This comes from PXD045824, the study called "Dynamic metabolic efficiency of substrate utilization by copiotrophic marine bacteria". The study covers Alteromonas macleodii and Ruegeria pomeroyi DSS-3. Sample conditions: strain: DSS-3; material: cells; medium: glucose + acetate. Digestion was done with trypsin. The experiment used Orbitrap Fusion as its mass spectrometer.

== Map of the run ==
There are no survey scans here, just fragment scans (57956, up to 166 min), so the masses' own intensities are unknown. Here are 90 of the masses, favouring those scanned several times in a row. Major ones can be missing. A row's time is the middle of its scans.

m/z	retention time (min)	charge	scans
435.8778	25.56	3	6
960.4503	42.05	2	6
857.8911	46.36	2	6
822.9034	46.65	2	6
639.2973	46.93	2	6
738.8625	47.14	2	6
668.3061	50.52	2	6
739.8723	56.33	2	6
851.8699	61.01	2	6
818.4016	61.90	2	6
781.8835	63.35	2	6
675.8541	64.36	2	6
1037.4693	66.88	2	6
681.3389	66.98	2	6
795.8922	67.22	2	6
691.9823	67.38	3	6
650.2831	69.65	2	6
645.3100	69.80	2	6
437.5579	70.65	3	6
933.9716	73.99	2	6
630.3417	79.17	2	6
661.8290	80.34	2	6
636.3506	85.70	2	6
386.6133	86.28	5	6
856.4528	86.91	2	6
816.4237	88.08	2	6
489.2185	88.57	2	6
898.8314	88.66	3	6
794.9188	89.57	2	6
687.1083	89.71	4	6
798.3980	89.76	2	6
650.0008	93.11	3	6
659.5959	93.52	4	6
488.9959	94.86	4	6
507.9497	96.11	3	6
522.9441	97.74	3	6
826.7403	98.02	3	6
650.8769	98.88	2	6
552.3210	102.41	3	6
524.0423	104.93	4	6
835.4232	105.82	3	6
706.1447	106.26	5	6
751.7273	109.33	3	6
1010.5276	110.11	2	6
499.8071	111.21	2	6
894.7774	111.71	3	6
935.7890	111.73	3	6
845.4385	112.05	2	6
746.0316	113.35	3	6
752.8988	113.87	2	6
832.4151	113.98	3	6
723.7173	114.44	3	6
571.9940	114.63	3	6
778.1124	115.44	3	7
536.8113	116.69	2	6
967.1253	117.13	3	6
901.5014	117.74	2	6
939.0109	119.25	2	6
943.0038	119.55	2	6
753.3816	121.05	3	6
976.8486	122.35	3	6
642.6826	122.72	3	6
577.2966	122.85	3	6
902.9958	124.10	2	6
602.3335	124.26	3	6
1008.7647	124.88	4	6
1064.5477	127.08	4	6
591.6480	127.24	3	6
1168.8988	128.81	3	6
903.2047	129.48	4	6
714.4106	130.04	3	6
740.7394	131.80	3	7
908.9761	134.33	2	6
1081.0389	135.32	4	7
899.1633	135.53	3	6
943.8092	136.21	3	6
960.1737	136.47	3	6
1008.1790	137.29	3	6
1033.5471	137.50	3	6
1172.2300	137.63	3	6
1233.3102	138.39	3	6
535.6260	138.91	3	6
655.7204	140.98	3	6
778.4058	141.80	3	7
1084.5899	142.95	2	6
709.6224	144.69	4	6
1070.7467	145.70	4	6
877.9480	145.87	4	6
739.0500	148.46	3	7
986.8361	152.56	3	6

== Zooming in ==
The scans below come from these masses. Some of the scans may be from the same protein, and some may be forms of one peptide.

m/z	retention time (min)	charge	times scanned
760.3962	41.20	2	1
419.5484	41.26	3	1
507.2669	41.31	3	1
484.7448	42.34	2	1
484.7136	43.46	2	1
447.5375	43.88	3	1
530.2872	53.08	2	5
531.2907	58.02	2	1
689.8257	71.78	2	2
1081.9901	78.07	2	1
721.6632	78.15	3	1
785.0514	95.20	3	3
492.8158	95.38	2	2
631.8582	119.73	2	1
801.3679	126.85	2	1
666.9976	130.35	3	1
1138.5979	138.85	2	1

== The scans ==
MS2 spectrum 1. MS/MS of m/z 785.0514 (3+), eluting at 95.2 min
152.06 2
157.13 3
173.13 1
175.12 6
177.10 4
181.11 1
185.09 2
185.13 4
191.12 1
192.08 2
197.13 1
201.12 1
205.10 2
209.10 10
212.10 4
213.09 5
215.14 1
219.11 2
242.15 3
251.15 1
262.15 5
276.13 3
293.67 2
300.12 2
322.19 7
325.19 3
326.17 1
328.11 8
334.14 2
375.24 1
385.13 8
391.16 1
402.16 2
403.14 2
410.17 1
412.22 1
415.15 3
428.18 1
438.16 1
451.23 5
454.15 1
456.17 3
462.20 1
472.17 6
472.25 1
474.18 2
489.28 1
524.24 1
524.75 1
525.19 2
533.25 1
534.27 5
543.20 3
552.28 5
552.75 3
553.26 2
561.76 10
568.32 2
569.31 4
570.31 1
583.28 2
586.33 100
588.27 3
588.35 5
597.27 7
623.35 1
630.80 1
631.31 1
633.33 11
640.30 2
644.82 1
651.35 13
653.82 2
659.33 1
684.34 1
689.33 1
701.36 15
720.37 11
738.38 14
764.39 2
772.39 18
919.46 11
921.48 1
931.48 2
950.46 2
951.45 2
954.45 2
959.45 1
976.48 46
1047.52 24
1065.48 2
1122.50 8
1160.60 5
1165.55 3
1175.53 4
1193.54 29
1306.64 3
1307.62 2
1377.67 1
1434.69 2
Best hit: AHLETVSPDDGALAGFADPNLSR [confident, 99%]
Labelled peaks: int. AL-CO at 157.13, int. TV-CO at 173.13, y1+ at 175.12, int. GF-CO at 177.10, a2+ at 181.11, int. SP at 185.09, int. AL at 185.13, int. FA-CO at 191.12, int. TV at 201.12, int. GF at 205.10, b2+ at 209.10, int. PN at 212.10, int. PD at 213.09, int. FA at 219.11, int. GAL at 242.15, int. HL at 251.15, y2+ at 262.15, int. AGF at 276.13, y5++ at 293.67, int. SPD at 300.12, b3+ at 322.19, int. PNL at 325.19, int. PDD at 328.11, int. FAD at 334.14, y3+ at 375.24, int. PDDG at 385.13, int. GFAD at 391.16, int. PNLS at 412.22, int. SPDD at 415.15, b4+ at 451.23, int. PDDGA at 456.17, y4-NH3+ at 472.25, y4+ at 489.28, b10-H2O++ at 524.24, b10++ at 533.25, b5-H2O+ at 534.27, b5+ at 552.28, b11-H2O++ at 552.75, b11++ at 561.76, y5-H2O+ at 568.32, y5+ at 586.33, b12-H2O++ at 588.27, b12++ at 597.27, a6+ at 623.35, b6-H2O+ at 633.33, b13-H2O++ at 644.82, b6+ at 651.35, b13++ at 653.82, b14++ at 689.33, y6+ at 701.36, b7-H2O+ at 720.37, b7+ at 738.38, y7+ at 772.39, y8+ at 919.46, b9+ at 950.46, y9-NH3+ at 959.45, y9+ at 976.48, y10+ at 1047.52, b10+ at 1065.48, b11+ at 1122.50, y11+ at 1160.60, a12+ at 1165.55, b12-H2O+ at 1175.53, b12+ at 1193.54, b14+ at 1377.67, b15+ at 1434.69

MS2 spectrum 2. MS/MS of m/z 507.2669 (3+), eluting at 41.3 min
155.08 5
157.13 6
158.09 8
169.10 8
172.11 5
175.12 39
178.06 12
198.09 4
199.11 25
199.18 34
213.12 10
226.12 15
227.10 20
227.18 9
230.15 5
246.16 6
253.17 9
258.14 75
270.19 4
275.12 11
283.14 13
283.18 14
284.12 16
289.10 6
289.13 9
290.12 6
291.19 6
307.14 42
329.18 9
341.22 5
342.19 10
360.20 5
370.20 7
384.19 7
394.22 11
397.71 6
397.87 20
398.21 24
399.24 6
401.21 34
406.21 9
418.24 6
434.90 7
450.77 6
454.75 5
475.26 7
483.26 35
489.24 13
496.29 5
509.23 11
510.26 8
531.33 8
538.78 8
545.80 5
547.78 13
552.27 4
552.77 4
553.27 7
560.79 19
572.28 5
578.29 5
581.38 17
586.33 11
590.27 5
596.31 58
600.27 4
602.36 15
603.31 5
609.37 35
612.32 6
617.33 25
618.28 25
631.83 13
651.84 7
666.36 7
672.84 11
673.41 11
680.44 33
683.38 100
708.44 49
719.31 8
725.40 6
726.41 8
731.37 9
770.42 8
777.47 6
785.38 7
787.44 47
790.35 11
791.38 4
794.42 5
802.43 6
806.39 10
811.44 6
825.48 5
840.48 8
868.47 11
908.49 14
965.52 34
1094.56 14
Best hit: SGLAPEGPQPGKPER [confident, 99%]
Labelled peaks: y1-NH3+ at 158.09, y1+ at 175.12, a3+ at 230.15, b3+ at 258.14, int. GPQ at 283.14, int. PGK at 283.18, int. PEG at 284.12, b4+ at 329.18, y6++ at 342.19, y3-NH3+ at 384.19, y7-NH3++ at 397.71, y3+ at 401.21, y8++ at 454.75, y9++ at 483.26, y10-H2O++ at 538.78, y10++ at 547.78, y5+ at 586.33, y11++ at 596.31, y12++ at 631.83, y6-NH3+ at 666.36, y6+ at 683.38, y7-NH3+ at 794.42, y7+ at 811.44, y8+ at 908.49, y9+ at 965.52, y10+ at 1094.56

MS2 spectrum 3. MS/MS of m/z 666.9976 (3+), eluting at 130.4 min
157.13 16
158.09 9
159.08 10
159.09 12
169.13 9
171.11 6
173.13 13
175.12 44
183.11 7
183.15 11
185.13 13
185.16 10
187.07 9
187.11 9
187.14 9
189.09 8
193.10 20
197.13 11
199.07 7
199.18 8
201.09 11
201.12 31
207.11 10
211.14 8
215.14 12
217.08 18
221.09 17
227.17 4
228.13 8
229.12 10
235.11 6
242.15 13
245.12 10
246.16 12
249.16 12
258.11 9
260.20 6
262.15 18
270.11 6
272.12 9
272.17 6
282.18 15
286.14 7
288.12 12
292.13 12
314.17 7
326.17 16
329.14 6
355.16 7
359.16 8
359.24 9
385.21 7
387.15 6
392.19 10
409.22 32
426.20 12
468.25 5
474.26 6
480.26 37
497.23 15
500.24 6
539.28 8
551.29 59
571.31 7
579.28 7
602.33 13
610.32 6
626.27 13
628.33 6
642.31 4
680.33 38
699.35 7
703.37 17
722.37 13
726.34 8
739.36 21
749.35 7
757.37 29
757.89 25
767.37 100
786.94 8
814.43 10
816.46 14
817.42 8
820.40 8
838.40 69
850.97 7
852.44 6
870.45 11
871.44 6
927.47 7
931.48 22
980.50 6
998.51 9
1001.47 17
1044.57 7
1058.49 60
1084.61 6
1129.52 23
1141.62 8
Best hit: LSVADAAELAGYASEAAFSR [confident, 99%]
Labelled peaks: int. LA-CO at 157.13, y1-NH3+ at 158.09, int. AS at 159.08, int. VA at 171.11, a2+ at 173.13, y1+ at 175.12, b2-H2O+ at 183.11, int. LA at 185.13, int. AD at 187.07, int. SV at 187.11, int. SE-CO at 189.09, int. GY-CO at 193.10, int. SE-H2O at 199.07, int. AE at 201.09, b2+ at 201.12, int. YA-CO at 207.11, int. SE at 217.08, int. GY at 221.09, int. YA at 235.11, int. LAG at 242.15, y2-NH3+ at 245.12, int. ADA at 258.11, y2+ at 262.15, int. ASE-H2O at 270.11, int. AAE at 272.12, b3-H2O+ at 282.18, int. VAD at 286.14, int. ASE at 288.12, int. AGY at 292.13, int. AEL at 314.17, int. ADAA at 329.14, int. ASEA at 359.16, int. AAEL at 385.21, int. DAAE at 387.15, y3-NH3+ at 392.19, y3+ at 409.22, b5-H2O+ at 468.25, y4+ at 480.26, b6-H2O+ at 539.28, y5+ at 551.29, b7-H2O+ at 610.32, b7+ at 628.33, y6+ at 680.33, b8-H2O+ at 739.36, y7-H2O+ at 749.35, b8+ at 757.37, y7+ at 767.37, y8-H2O+ at 820.40, y8+ at 838.40, b9-H2O+ at 852.44, b9+ at 870.45, b11-H2O+ at 980.50, b11+ at 998.51, y9+ at 1001.47, y10+ at 1058.49, y11+ at 1129.52

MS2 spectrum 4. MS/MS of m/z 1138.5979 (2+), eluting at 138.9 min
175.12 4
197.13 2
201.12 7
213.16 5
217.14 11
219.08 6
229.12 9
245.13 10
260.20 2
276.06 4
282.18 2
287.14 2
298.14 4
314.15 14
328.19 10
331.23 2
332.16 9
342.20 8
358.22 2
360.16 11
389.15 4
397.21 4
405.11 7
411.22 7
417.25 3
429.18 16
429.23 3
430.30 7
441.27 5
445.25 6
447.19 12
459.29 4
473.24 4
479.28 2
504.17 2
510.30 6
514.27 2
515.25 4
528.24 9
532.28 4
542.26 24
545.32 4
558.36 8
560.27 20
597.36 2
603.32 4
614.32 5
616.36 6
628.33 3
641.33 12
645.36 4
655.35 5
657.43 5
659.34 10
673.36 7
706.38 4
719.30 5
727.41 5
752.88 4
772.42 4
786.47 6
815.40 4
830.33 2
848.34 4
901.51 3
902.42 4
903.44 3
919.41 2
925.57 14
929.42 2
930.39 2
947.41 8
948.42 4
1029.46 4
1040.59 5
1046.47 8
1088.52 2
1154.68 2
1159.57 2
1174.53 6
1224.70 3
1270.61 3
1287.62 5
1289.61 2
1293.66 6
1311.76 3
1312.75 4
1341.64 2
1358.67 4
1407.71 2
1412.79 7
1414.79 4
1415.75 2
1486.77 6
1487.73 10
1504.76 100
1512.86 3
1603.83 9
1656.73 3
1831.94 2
Best hit: LSMIDLVPNGSTFDEVVQLAK [confident, 99%]
Labelled peaks: int. VP at 197.13, b2+ at 201.12, int. LV at 213.16, int. MI-CO at 217.14, int. SM at 219.08, int. ID at 229.12, int. MI at 245.13, b3-H2O+ at 314.15, int. DLV at 328.19, y3+ at 331.23, b3+ at 332.16, int. IDL at 342.20, int. MID at 360.16, a4+ at 417.25, int. IDLV at 441.27, b4+ at 445.25, int. SMID at 447.19, y4+ at 459.29, int. MIDL at 473.24, a5+ at 532.28, b5-H2O+ at 542.26, y5+ at 558.36, b5+ at 560.27, a6+ at 645.36, b6-H2O+ at 655.35, y6+ at 657.43, b6+ at 673.36, y14++ at 752.88, b7+ at 772.42, y7+ at 786.47, y8+ at 901.51, y12+ at 1293.66, b13-NH3+ at 1358.67, y13+ at 1407.71, y14-H2O+ at 1486.77, y14-NH3+ at 1487.73, y14+ at 1504.76, y15+ at 1603.83, y17+ at 1831.94

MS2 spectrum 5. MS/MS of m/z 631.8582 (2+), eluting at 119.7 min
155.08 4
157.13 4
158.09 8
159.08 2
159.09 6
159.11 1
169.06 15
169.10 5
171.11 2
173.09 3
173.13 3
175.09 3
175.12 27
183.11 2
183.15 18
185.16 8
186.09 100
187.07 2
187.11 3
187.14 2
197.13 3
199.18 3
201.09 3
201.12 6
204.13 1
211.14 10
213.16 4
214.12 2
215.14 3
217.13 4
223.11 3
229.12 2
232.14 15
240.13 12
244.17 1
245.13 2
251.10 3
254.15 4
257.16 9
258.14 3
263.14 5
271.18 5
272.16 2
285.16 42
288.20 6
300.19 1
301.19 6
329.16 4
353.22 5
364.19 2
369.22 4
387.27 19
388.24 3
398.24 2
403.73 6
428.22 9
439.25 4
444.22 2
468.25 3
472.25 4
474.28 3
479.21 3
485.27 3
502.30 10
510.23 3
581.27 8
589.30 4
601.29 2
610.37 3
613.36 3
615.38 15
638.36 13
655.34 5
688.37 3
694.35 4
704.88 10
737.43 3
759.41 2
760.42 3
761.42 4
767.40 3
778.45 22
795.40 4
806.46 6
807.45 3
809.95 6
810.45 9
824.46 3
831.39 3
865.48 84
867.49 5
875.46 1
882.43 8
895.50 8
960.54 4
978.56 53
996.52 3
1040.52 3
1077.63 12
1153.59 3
Best hit: ANVLSYIDVLR [confident, 99%]
Labelled peaks: a2+ at 158.09, b2-NH3+ at 169.06, int. LS-CO at 173.13, y1+ at 175.12, int. LS-H2O at 183.11, int. VL-CO at 185.16, b2+ at 186.09, int. LS at 201.12, int. VL at 213.16, int. NV at 214.12, int. SY-CO at 223.11, int. ID at 229.12, int. SY at 251.10, a3+ at 257.16, y2-NH3+ at 271.18, b3+ at 285.16, y2+ at 288.20, int. VLS at 300.19, int. LSY at 364.19, y3+ at 387.27, b4+ at 398.24, b5-NH3+ at 468.25, int. SYID at 479.21, b5+ at 485.27, y4+ at 502.30, y5+ at 615.38, b7+ at 761.42, y6+ at 778.45, y7+ at 865.48, y8-H2O+ at 960.54, y8+ at 978.56, y9+ at 1077.63

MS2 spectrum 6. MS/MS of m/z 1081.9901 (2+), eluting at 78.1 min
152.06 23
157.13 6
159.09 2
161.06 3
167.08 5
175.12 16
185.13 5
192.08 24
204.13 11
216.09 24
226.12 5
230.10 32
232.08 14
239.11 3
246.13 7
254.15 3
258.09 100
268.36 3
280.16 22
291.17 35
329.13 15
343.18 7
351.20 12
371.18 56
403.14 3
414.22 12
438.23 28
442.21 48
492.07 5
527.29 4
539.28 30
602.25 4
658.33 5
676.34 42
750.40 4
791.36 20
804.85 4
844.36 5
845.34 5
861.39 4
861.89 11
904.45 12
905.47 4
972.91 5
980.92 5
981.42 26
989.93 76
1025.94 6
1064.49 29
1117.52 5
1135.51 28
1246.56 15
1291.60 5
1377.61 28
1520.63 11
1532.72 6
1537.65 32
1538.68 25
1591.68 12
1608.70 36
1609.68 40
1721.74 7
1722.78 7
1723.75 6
Best hit: IAPC(cam)IAC(cam)NQAC(cam)LDHTFSGK [confident, 99%]
Labelled peaks: a2+ at 157.13, b2+ at 185.13, y2+ at 204.13, int. PC(cam)-CO at 230.10, int. HT at 239.11, int. PC(cam) at 258.09, y3+ at 291.17, int. APC(cam) at 329.13, int. PC(cam)I at 371.18, int. C(cam)NQ at 403.14, a4+ at 414.22, y4+ at 438.23, b4+ at 442.21, y5+ at 539.28, y6-H2O+ at 658.33, y6+ at 676.34, y7+ at 791.36, y14++ at 804.85, y15++ at 861.39, y8+ at 904.45, y17-H2O++ at 980.92, y17-NH3++ at 981.42, y17++ at 989.93, y9+ at 1064.49, y10-H2O+ at 1117.52, y10+ at 1135.51, y11-NH3+ at 1246.56, y12+ at 1377.61, y13-NH3+ at 1520.63, y13+ at 1537.65, y14-NH3+ at 1591.68, y14+ at 1608.70, y15+ at 1721.74

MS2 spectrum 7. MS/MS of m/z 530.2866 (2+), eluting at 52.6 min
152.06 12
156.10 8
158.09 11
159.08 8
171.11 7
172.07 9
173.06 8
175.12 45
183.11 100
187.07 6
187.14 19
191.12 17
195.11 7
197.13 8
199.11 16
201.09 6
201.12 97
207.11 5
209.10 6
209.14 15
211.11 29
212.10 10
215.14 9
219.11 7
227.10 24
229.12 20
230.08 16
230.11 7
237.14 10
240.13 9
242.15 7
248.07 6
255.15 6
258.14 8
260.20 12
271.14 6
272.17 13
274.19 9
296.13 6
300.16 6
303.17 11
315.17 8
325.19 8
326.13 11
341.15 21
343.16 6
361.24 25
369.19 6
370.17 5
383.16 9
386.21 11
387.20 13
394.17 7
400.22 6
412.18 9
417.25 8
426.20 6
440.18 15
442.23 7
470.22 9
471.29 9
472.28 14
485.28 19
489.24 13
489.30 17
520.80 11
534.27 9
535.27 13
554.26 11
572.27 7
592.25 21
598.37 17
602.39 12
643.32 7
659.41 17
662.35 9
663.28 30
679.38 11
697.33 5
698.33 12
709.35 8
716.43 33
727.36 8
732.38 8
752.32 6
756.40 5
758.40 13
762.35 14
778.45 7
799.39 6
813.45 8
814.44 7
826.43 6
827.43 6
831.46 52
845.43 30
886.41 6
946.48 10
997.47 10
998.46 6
Best hit: LTSC(cam)LVNPR [confident, 99%]
Labelled peaks: y1-NH3+ at 158.09, y1+ at 175.12, a2+ at 187.14, b2-H2O+ at 197.13, b2+ at 215.14, y2-NH3+ at 255.15, y2+ at 272.17, y3-NH3+ at 369.19, y3+ at 386.21, y4+ at 485.28, y5+ at 598.37, y6+ at 758.40, y7+ at 845.43, y8+ at 946.48
Probably co-isolated: EVDGGLQTIK [z=2] - b2+ at 229.12, y2+ at 260.20, y3+ at 361.24, y4+ at 489.30, y5+ at 602.39, y6+ at 659.41, y7+ at 716.43, y8+ at 831.46

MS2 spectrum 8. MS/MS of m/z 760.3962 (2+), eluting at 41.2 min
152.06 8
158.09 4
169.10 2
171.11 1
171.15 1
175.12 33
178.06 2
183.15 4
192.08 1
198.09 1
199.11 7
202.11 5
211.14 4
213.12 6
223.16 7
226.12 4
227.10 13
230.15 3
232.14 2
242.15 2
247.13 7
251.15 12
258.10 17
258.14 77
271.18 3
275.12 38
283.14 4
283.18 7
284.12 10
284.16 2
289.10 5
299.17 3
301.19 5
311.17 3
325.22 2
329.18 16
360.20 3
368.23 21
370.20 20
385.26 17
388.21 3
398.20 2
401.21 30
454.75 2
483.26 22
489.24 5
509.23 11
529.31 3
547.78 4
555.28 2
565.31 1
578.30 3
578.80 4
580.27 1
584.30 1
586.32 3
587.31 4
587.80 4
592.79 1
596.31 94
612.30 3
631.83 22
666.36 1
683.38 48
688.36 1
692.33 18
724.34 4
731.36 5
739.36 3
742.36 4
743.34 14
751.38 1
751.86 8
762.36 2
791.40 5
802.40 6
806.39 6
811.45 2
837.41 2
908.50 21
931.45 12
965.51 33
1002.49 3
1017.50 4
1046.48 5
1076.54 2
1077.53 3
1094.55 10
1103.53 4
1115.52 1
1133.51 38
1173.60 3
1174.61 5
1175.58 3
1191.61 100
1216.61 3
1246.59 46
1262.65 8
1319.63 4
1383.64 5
The same neutral mass as scan 2, at another charge and at about the same time. Shared peaks include scan 2's y8+, y8++, y9+, y9++, y10+, y10++, y11++ and y12++.
Best hit: SGLAPEGPQPGKPER [confident, 99%]
Labelled peaks: y1-NH3+ at 158.09, int. AP at 169.10, int. GL at 171.11, y1+ at 175.12, int. PE-CO at 199.11, int. PQ at 226.12, int. PE at 227.10, a3+ at 230.15, int. GLA at 242.15, b3+ at 258.14, int. GPQ at 283.14, int. PGK at 283.18, int. PEG at 284.12, a4+ at 301.19, b4-H2O+ at 311.17, b4+ at 329.18, y3+ at 401.21, y8++ at 454.75, y9++ at 483.26, y4+ at 529.31, y10++ at 547.78, b6+ at 555.28, a7+ at 584.30, y5+ at 586.32, y11-H2O++ at 587.31, y11-NH3++ at 587.80, y11++ at 596.31, b7+ at 612.30, y12++ at 631.83, y6-NH3+ at 666.36, y6+ at 683.38, y13++ at 688.36, precursor-H2O++ at 751.38, y7+ at 811.45, b9+ at 837.41, y8+ at 908.50, y9+ at 965.51, y10-H2O+ at 1076.54, y10-NH3+ at 1077.53, y10+ at 1094.55, y11-H2O+ at 1173.60, y11+ at 1191.61, y12+ at 1262.65
Probably co-isolated: HHLSDEALEENAR [z=2] - b2+ at 275.12, y3+ at 360.20, b3+ at 388.21, y4+ at 489.24, y6+ at 731.36, y7+ at 802.40, y8+ at 931.45, y9+ at 1046.48, y10+ at 1133.51, y11+ at 1246.59, y12+ at 1383.64

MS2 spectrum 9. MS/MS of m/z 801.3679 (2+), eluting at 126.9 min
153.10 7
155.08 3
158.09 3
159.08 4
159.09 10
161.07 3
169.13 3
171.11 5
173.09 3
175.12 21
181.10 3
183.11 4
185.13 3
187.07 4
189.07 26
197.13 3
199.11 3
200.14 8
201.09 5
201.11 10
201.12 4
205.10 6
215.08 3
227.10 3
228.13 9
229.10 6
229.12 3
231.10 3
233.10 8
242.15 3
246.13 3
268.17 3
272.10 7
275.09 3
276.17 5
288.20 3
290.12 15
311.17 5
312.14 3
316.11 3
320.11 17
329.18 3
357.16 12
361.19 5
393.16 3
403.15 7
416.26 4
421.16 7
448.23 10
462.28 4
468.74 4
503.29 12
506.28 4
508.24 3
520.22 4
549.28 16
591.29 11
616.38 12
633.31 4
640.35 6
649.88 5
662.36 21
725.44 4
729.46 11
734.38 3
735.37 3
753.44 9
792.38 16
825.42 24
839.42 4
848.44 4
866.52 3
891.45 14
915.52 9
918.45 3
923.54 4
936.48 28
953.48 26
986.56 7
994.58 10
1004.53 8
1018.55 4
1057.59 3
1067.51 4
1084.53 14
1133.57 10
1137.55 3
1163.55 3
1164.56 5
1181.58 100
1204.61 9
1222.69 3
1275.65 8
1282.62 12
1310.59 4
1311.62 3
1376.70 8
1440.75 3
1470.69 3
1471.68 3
Best hit: MGMTPMQYLTSWR [confident, 99%]
Labelled peaks: y1-NH3+ at 158.09, imm W at 159.09, a2+ at 161.07, int. TP-CO at 171.11, y1+ at 175.12, int. TP-H2O at 181.10, b2+ at 189.07, int. TP at 199.11, int. PM-CO at 201.11, int. MT-CO at 205.10, int. MT-H2O at 215.08, int. PM at 229.10, int. MT at 233.10, int. GMT-H2O at 272.10, int. GMT at 290.12, b3+ at 320.11, int. PMQ at 357.16, y2+ at 361.19, a4+ at 393.16, b4-H2O+ at 403.15, b4+ at 421.16, y3+ at 448.23, int. PMQY at 520.22, y4+ at 549.28, y9++ at 591.29, int. PMQYL at 633.31, y5+ at 662.36, y6+ at 825.42, y7+ at 953.48, y8+ at 1084.53, y9-NH3+ at 1164.56, y9+ at 1181.58, y10+ at 1282.62, y12+ at 1470.69, y12+ isotope at 1471.68
Probably co-isolated: VKSDSSPVTEADEAADALISAGLR [z=3] - y2+ at 288.20, y4+ at 416.26, y5+ at 503.29, y6+ at 616.38, y7+ at 729.46, y9+ at 915.52, y10+ at 986.56

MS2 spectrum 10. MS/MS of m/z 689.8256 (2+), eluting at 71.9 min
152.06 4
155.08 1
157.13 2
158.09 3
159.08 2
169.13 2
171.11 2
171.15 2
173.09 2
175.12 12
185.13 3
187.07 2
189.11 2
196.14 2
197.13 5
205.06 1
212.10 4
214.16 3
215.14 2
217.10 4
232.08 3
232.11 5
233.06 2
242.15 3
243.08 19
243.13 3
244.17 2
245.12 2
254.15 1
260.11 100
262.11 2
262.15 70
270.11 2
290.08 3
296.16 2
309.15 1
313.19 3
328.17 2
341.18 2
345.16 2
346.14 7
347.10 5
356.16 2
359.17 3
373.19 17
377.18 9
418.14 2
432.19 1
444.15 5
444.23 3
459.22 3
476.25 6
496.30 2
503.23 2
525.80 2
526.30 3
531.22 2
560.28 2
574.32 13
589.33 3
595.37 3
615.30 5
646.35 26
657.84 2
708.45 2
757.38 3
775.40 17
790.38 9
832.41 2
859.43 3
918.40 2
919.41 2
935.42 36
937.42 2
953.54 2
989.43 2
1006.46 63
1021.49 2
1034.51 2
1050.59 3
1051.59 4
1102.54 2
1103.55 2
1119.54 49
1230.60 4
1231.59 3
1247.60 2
Best hit: MQIAC(cam)EGLVDSR [confident, 99%]
Labelled peaks: int. IA-CO at 157.13, y1-NH3+ at 158.09, int. EG-CO at 159.08, int. GL at 171.11, y1+ at 175.12, int. IA at 185.13, int. EG at 187.07, int. QI-CO at 214.16, int. AC(cam) at 232.08, a2+ at 232.11, int. QI at 242.15, b2-NH3+ at 243.08, y2-NH3+ at 245.12, b2+ at 260.11, y2+ at 262.15, int. C(cam)E at 290.08, int. QIA at 313.19, int. IAC(cam) at 345.16, int. C(cam)EG at 347.10, b3-NH3+ at 356.16, y3-H2O+ at 359.17, b3+ at 373.19, y3+ at 377.18, b4+ at 444.23, y4-NH3+ at 459.22, y4+ at 476.25, y10++ at 560.28, y5+ at 589.33, y11-H2O++ at 615.30, y6+ at 646.35, y7-H2O+ at 757.38, y7+ at 775.40, y8-NH3+ at 918.40, y8+ at 935.42, y9-NH3+ at 989.43, y9+ at 1006.46, y10+ at 1119.54, y11+ at 1247.60

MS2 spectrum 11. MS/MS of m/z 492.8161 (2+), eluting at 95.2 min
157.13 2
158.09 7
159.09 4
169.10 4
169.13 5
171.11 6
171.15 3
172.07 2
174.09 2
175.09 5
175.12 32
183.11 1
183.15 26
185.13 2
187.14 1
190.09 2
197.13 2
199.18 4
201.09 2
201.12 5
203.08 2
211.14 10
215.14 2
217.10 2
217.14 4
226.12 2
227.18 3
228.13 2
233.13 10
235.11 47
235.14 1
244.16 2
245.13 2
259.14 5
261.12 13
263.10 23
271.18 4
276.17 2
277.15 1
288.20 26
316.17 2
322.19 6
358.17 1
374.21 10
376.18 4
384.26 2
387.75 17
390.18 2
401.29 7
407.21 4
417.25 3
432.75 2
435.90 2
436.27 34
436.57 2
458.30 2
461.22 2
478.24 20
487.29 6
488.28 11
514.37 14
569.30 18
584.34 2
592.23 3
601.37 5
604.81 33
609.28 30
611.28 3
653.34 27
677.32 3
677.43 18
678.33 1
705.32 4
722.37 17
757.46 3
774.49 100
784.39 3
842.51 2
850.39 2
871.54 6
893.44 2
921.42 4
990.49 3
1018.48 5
Best hit: LPPYILIR [confident, 99%]
Labelled peaks: y1-NH3+ at 158.09, y1+ at 175.12, a2+ at 183.15, int. IL-CO at 199.18, b2+ at 211.14, int. IL at 227.18, int. PY-CO at 233.13, int. PY at 261.12, y2-NH3+ at 271.18, y2+ at 288.20, int. PYI at 374.21, y3-NH3+ at 384.26, y6++ at 387.75, y3+ at 401.29, y7++ at 436.27, int. PYIL at 487.29, y4+ at 514.37, b5+ at 584.34, y5+ at 677.43, y6-NH3+ at 757.46, y6+ at 774.49, y7+ at 871.54

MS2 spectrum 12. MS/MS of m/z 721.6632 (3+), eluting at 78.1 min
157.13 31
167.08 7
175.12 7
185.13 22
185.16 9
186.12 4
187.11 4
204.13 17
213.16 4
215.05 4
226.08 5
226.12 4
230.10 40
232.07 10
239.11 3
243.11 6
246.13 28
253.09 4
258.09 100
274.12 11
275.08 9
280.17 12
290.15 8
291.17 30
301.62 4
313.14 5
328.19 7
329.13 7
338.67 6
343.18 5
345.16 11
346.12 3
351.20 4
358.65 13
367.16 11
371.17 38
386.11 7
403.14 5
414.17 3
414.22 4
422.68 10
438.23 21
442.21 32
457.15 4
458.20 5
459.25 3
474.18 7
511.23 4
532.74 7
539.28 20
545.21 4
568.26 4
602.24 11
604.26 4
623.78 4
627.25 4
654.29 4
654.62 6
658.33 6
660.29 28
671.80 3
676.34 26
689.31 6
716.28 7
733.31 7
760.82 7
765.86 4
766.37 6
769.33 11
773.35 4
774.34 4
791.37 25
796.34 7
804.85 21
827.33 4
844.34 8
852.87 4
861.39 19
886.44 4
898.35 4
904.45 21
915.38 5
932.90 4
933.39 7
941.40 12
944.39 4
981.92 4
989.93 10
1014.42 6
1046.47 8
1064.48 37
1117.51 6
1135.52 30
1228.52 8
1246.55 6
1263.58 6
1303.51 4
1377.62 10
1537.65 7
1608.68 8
Same neutral mass as scan 6, in a different charge state and at about the same time. Shared peaks include that scan's y9+, y10+, y12+, y13+, y14+, y14++, y15++ and y17++.
Best hit: IAPC(cam)IAC(cam)NQAC(cam)LDHTFSGK [confident, 99%]
Labelled peaks: a2+ at 157.13, b2+ at 185.13, y2-H2O+ at 186.12, y2-NH3+ at 187.11, y2+ at 204.13, int. PC(cam)-CO at 230.10, int. AC(cam) at 232.07, int. HT at 239.11, int. NQ at 243.11, int. C(cam)I-CO at 246.13, int. DH at 253.09, int. PC(cam) at 258.09, int. C(cam)I at 274.12, int. C(cam)N at 275.08, y3+ at 291.17, int. APC(cam) at 329.13, y6++ at 338.67, int. C(cam)IA at 345.16, int. AC(cam)N at 346.12, int. PC(cam)I at 371.17, int. C(cam)NQ at 403.14, a4+ at 414.22, y4+ at 438.23, b4+ at 442.21, int. AC(cam)NQ at 474.18, y9++ at 532.74, y5+ at 539.28, y10++ at 568.26, int. PC(cam)IAC(cam) at 602.24, y11-NH3++ at 623.78, y6-H2O+ at 658.33, y17+++ at 660.29, y6+ at 676.34, y12++ at 689.31, int. PC(cam)IAC(cam)N at 716.28, y13-NH3++ at 760.82, y13++ at 769.33, y7-H2O+ at 773.35, y7-NH3+ at 774.34, y7+ at 791.37, y14-NH3++ at 796.34, y14++ at 804.85, y15-NH3++ at 852.87, y15++ at 861.39, y8-H2O+ at 886.44, y8+ at 904.45, y16-NH3++ at 932.90, y16-NH3++ isotope at 933.39, y16++ at 941.40, y17++ at 989.93, y9-H2O+ at 1046.47, y9+ at 1064.48, y10-H2O+ at 1117.51, y10+ at 1135.52, y11-NH3+ at 1246.55, y11+ at 1263.58, y12+ at 1377.62, y13+ at 1537.65, y14+ at 1608.68

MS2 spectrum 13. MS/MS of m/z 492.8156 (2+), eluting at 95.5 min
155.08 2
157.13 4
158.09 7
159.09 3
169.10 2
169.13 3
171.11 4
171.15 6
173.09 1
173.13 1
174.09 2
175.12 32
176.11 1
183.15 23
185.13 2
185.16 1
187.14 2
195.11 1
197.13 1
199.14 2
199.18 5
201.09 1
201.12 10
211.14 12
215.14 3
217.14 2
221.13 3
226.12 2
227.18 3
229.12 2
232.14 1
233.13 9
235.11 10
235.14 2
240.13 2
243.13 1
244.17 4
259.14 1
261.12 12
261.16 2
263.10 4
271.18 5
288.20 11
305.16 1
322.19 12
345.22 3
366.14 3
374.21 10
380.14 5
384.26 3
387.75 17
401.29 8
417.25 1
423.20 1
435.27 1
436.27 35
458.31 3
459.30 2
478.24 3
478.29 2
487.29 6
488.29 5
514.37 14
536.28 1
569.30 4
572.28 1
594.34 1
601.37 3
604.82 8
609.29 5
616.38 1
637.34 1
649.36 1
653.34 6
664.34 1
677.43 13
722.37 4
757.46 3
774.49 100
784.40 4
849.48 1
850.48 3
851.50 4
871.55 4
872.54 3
Same precursor as scan 11 and at about the same time. Shared peaks include scan 11's y2+, y3+, y4+, y5+, y6+, y6++, y7+ and y7++.
Best hit: LPPYILIR [confident, 99%]
Labelled peaks: y1-NH3+ at 158.09, y1+ at 175.12, a2+ at 183.15, int. PP at 195.11, int. IL-CO at 199.18, b2+ at 211.14, int. IL at 227.18, int. PY-CO at 233.13, int. PY at 261.12, y2-NH3+ at 271.18, y2+ at 288.20, int. PYI at 374.21, y3-NH3+ at 384.26, y6++ at 387.75, y3+ at 401.29, y7++ at 436.27, int. PYIL at 487.29, y4+ at 514.37, y5+ at 677.43, y6-NH3+ at 757.46, y6+ at 774.49, y7+ at 871.55

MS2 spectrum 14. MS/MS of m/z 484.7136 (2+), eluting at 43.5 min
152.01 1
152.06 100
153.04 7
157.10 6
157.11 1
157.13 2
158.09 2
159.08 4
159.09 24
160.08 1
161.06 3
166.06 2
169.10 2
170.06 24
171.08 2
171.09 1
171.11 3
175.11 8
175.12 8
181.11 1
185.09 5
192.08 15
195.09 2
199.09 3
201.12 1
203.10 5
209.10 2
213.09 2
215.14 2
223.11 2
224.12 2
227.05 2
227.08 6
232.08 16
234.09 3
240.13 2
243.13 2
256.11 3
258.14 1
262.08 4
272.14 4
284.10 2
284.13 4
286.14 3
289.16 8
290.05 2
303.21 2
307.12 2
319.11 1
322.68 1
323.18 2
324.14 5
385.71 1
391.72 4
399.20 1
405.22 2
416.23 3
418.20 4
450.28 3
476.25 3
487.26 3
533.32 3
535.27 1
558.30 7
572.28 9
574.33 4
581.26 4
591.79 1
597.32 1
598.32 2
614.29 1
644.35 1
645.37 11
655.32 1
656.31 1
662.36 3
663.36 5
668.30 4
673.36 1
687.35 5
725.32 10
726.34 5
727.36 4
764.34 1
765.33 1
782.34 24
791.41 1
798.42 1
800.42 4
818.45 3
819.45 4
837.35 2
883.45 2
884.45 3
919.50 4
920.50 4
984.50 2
Best hit: WGGSYENR [confident, 99%]
Labelled peaks: y1-H2O+ at 157.11, y1-NH3+ at 158.09, imm W at 159.09, y1+ at 175.12, y2-NH3+ at 272.14, y2+ at 289.16, y3+ at 418.20, y4+ at 581.26, y5+ at 668.30, y6+ at 725.32, y7-H2O+ at 764.34, y7-NH3+ at 765.33, y7+ at 782.34

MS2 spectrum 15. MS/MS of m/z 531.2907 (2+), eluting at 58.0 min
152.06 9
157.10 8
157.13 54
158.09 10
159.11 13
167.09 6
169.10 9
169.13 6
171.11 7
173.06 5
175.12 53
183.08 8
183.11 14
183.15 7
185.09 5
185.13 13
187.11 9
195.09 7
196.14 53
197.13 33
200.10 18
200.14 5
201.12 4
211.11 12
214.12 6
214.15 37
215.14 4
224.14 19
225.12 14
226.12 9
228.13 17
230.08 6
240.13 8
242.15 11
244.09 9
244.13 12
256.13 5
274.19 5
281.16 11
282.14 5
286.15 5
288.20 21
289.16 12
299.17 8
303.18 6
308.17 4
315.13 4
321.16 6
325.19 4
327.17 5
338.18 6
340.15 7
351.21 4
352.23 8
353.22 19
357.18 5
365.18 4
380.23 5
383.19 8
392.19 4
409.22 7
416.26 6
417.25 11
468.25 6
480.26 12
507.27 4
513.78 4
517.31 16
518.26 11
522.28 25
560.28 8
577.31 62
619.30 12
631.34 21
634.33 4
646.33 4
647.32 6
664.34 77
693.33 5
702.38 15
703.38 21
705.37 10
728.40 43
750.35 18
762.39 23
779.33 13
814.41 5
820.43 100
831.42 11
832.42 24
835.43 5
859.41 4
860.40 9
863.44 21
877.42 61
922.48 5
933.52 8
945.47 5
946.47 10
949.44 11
Best hit: QLGVSPAAYR [confident, 99%]
Labelled peaks: y1-NH3+ at 158.09, y1+ at 175.12, a2+ at 214.15, b2-H2O+ at 224.14, b2-NH3+ at 225.12, int. GVS-H2O at 226.12, int. PAA at 240.13, b2+ at 242.15, int. GVS at 244.13, int. SPA at 256.13, b3-H2O+ at 281.16, b3-NH3+ at 282.14, y5++ at 289.16, b3+ at 299.17, y2-NH3+ at 321.16, int. SPAA at 327.17, y2+ at 338.18, b4-H2O+ at 380.23, y3-NH3+ at 392.19, y3+ at 409.22, b5-NH3+ at 468.25, y4+ at 480.26, precursor-H2O++ at 522.28, y5-NH3+ at 560.28, y5+ at 577.31, y6-H2O+ at 646.33, y6+ at 664.34, y8+ at 820.43, y9+ at 933.52
Probably co-isolated: LNEAVDELR [z=2] - b2+ at 228.13, y2+ at 288.20, b3+ at 357.18, y3+ at 417.25, y5+ at 631.34, y6+ at 702.38, y7+ at 831.42, y8+ at 945.47

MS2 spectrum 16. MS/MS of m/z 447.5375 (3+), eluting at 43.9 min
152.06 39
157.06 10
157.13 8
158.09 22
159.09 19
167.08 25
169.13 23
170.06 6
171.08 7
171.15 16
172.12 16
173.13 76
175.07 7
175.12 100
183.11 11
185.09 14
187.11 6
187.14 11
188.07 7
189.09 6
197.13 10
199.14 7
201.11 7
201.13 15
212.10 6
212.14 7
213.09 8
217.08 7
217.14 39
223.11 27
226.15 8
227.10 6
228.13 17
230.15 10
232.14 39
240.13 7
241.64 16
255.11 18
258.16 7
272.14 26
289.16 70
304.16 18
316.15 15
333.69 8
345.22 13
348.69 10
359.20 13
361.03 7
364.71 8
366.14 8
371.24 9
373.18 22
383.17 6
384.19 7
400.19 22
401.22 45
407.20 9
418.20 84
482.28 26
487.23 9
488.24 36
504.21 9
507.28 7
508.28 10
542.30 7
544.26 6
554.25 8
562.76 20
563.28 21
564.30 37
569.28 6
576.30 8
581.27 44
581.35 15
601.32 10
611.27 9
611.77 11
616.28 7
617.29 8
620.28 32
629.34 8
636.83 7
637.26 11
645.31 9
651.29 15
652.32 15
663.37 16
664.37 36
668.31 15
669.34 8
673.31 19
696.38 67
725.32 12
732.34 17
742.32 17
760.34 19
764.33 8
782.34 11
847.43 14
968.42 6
Compared with scan 14, this peptide measures about 372.18 Da heavier. The peaks in common include scan 14's y1+, y2+, y3+, y4+, y6+ and y7+.
Best hit: TDRWGGSYENR [confident, 99%]
Labelled peaks: y1-NH3+ at 158.09, imm W at 159.09, y1+ at 175.12, a2+ at 189.09, b2+ at 217.08, y2-NH3+ at 272.14, y2+ at 289.16, b3+ at 373.18, y3-H2O+ at 400.19, y3+ at 418.20, y9-NH3++ at 554.25, y9++ at 562.76, y4+ at 581.27, y10-H2O++ at 611.27, y10-H2O++ isotope at 611.77, b5+ at 616.28, y10++ at 620.28, a6+ at 645.31, b6+ at 673.31, y6+ at 725.32, a7+ at 732.34, b7-H2O+ at 742.32, b7+ at 760.34, y7-H2O+ at 764.33, y7+ at 782.34, y8+ at 968.42

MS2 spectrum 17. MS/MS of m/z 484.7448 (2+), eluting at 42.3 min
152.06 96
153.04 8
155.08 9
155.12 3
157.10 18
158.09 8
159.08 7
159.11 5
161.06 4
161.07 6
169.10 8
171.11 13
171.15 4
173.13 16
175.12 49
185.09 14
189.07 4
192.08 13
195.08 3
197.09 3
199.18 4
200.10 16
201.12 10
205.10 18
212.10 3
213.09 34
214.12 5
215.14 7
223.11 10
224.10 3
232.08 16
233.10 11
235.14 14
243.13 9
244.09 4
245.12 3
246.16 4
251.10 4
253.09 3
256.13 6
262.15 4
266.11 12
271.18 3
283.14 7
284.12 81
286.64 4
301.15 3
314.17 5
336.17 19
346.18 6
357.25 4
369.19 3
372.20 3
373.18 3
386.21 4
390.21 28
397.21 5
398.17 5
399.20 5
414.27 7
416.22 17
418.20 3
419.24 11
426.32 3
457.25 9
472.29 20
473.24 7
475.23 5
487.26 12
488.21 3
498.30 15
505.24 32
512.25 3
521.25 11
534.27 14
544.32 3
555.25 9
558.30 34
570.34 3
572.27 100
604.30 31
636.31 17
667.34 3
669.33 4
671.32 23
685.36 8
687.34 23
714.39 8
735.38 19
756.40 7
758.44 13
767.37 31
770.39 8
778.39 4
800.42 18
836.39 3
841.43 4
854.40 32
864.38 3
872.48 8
Best hit: DPAIPGQDR [confident, 99%]
Labelled peaks: y1-NH3+ at 158.09, y1+ at 175.12, a2+ at 185.09, b2-H2O+ at 195.08, b2+ at 213.09, a3+ at 256.13, b3-H2O+ at 266.11, int. PGQ at 283.14, b3+ at 284.12, y5++ at 286.64, b4+ at 397.21, int. PGQD at 398.17, y3+ at 418.20, y4+ at 475.23, y5-NH3+ at 555.25, y5+ at 572.27, y6+ at 685.36, y7+ at 756.40
Probably co-isolated: GAAVHDLMR [z=2] - b3+ at 200.10, y3+ at 419.24, y4+ at 534.27, y7+ at 841.43

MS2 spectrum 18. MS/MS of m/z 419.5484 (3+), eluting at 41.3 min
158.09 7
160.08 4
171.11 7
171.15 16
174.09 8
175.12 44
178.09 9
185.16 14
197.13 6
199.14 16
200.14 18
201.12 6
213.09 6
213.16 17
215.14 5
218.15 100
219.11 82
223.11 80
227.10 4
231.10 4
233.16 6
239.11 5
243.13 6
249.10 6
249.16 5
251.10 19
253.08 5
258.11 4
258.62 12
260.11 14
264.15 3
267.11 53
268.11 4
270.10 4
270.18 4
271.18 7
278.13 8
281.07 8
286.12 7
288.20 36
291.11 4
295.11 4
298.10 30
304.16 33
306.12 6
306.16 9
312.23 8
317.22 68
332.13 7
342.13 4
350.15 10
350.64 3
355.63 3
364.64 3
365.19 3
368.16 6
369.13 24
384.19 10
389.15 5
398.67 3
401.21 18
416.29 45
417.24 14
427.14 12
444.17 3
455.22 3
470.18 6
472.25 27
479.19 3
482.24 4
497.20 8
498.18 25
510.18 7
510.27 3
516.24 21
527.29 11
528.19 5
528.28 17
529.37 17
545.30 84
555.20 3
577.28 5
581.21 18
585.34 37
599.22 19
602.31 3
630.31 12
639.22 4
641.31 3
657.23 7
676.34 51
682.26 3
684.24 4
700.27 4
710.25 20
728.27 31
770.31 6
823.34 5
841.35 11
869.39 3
Best hit: AC(cam)HETELVVAK [confident, 99%]
Labelled peaks: y2-H2O+ at 200.14, y2-NH3+ at 201.12, y2+ at 218.15, int. VVA at 270.18, b5-H2O++ at 291.11, int. LVV at 312.23, y3+ at 317.22, int. HET-H2O at 350.15, b6-H2O++ at 355.63, b6++ at 364.64, int. HET at 368.16, b3+ at 369.13, y4+ at 416.29, int. C(cam)HE at 427.14, a4+ at 470.18, int. HETE at 497.20, b4+ at 498.18, int. C(cam)HET at 528.19, y5+ at 529.37, b5-H2O+ at 581.21, b5+ at 599.22, b6-H2O+ at 710.25, b6+ at 728.27, b7-H2O+ at 823.34, b7+ at 841.35

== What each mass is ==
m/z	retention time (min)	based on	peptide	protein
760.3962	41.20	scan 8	SGLAPEGPQPGKPER	fadH
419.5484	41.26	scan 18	AC(cam)HETELVVAK	fadH
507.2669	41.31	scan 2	SGLAPEGPQPGKPER	fadH
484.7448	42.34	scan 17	DPAIPGQDR	fadH
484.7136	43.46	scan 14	WGGSYENR	fadH
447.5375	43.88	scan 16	TDRWGGSYENR	fadH
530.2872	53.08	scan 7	LTSC(cam)LVNPR	fadH
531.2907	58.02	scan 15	QLGVSPAAYR	Transcriptional regulator, AraC family (Q5LX50)
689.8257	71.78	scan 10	MQIAC(cam)EGLVDSR	Transcriptional regulator, AraC family (Q5LX50)
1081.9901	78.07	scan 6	IAPC(cam)IAC(cam)NQAC(cam)LDHTFSGK	fadH
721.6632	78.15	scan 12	IAPC(cam)IAC(cam)NQAC(cam)LDHTFSGK	fadH
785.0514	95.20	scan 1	AHLETVSPDDGALAGFADPNLSR	Transcriptional regulator, AraC family (Q5LX50)
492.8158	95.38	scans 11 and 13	LPPYILIR	Transcriptional regulator, AraC family (Q5LX50)
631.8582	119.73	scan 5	ANVLSYIDVLR	fadH
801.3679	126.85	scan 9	MGMTPMQYLTSWR	Transcriptional regulator, AraC family (Q5LX50)
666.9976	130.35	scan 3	LSVADAAELAGYASEAAFSR	Transcriptional regulator, AraC family (Q5LX50)
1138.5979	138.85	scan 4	LSMIDLVPNGSTFDEVVQLAK	fadH

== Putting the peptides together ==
- Scans 1, 3, 9, 10, 11, 13 and 15: 6 peptides of Transcriptional regulator, AraC family (SPO0258, Q5LX50). These scans cover residues 142-149, 195-217, 254-298 and 303-312 of its 326 residues.
- Scans 2, 4, 5, 6, 7, 8, 12, 14, 16, 17 and 18: 9 peptides of 2,4-dienoyl-CoA reductase (fadH, Q5LMH7). These scans cover residues 181-191, 216-236, 332-370, 470-489 and 542-556 of its 675 residues.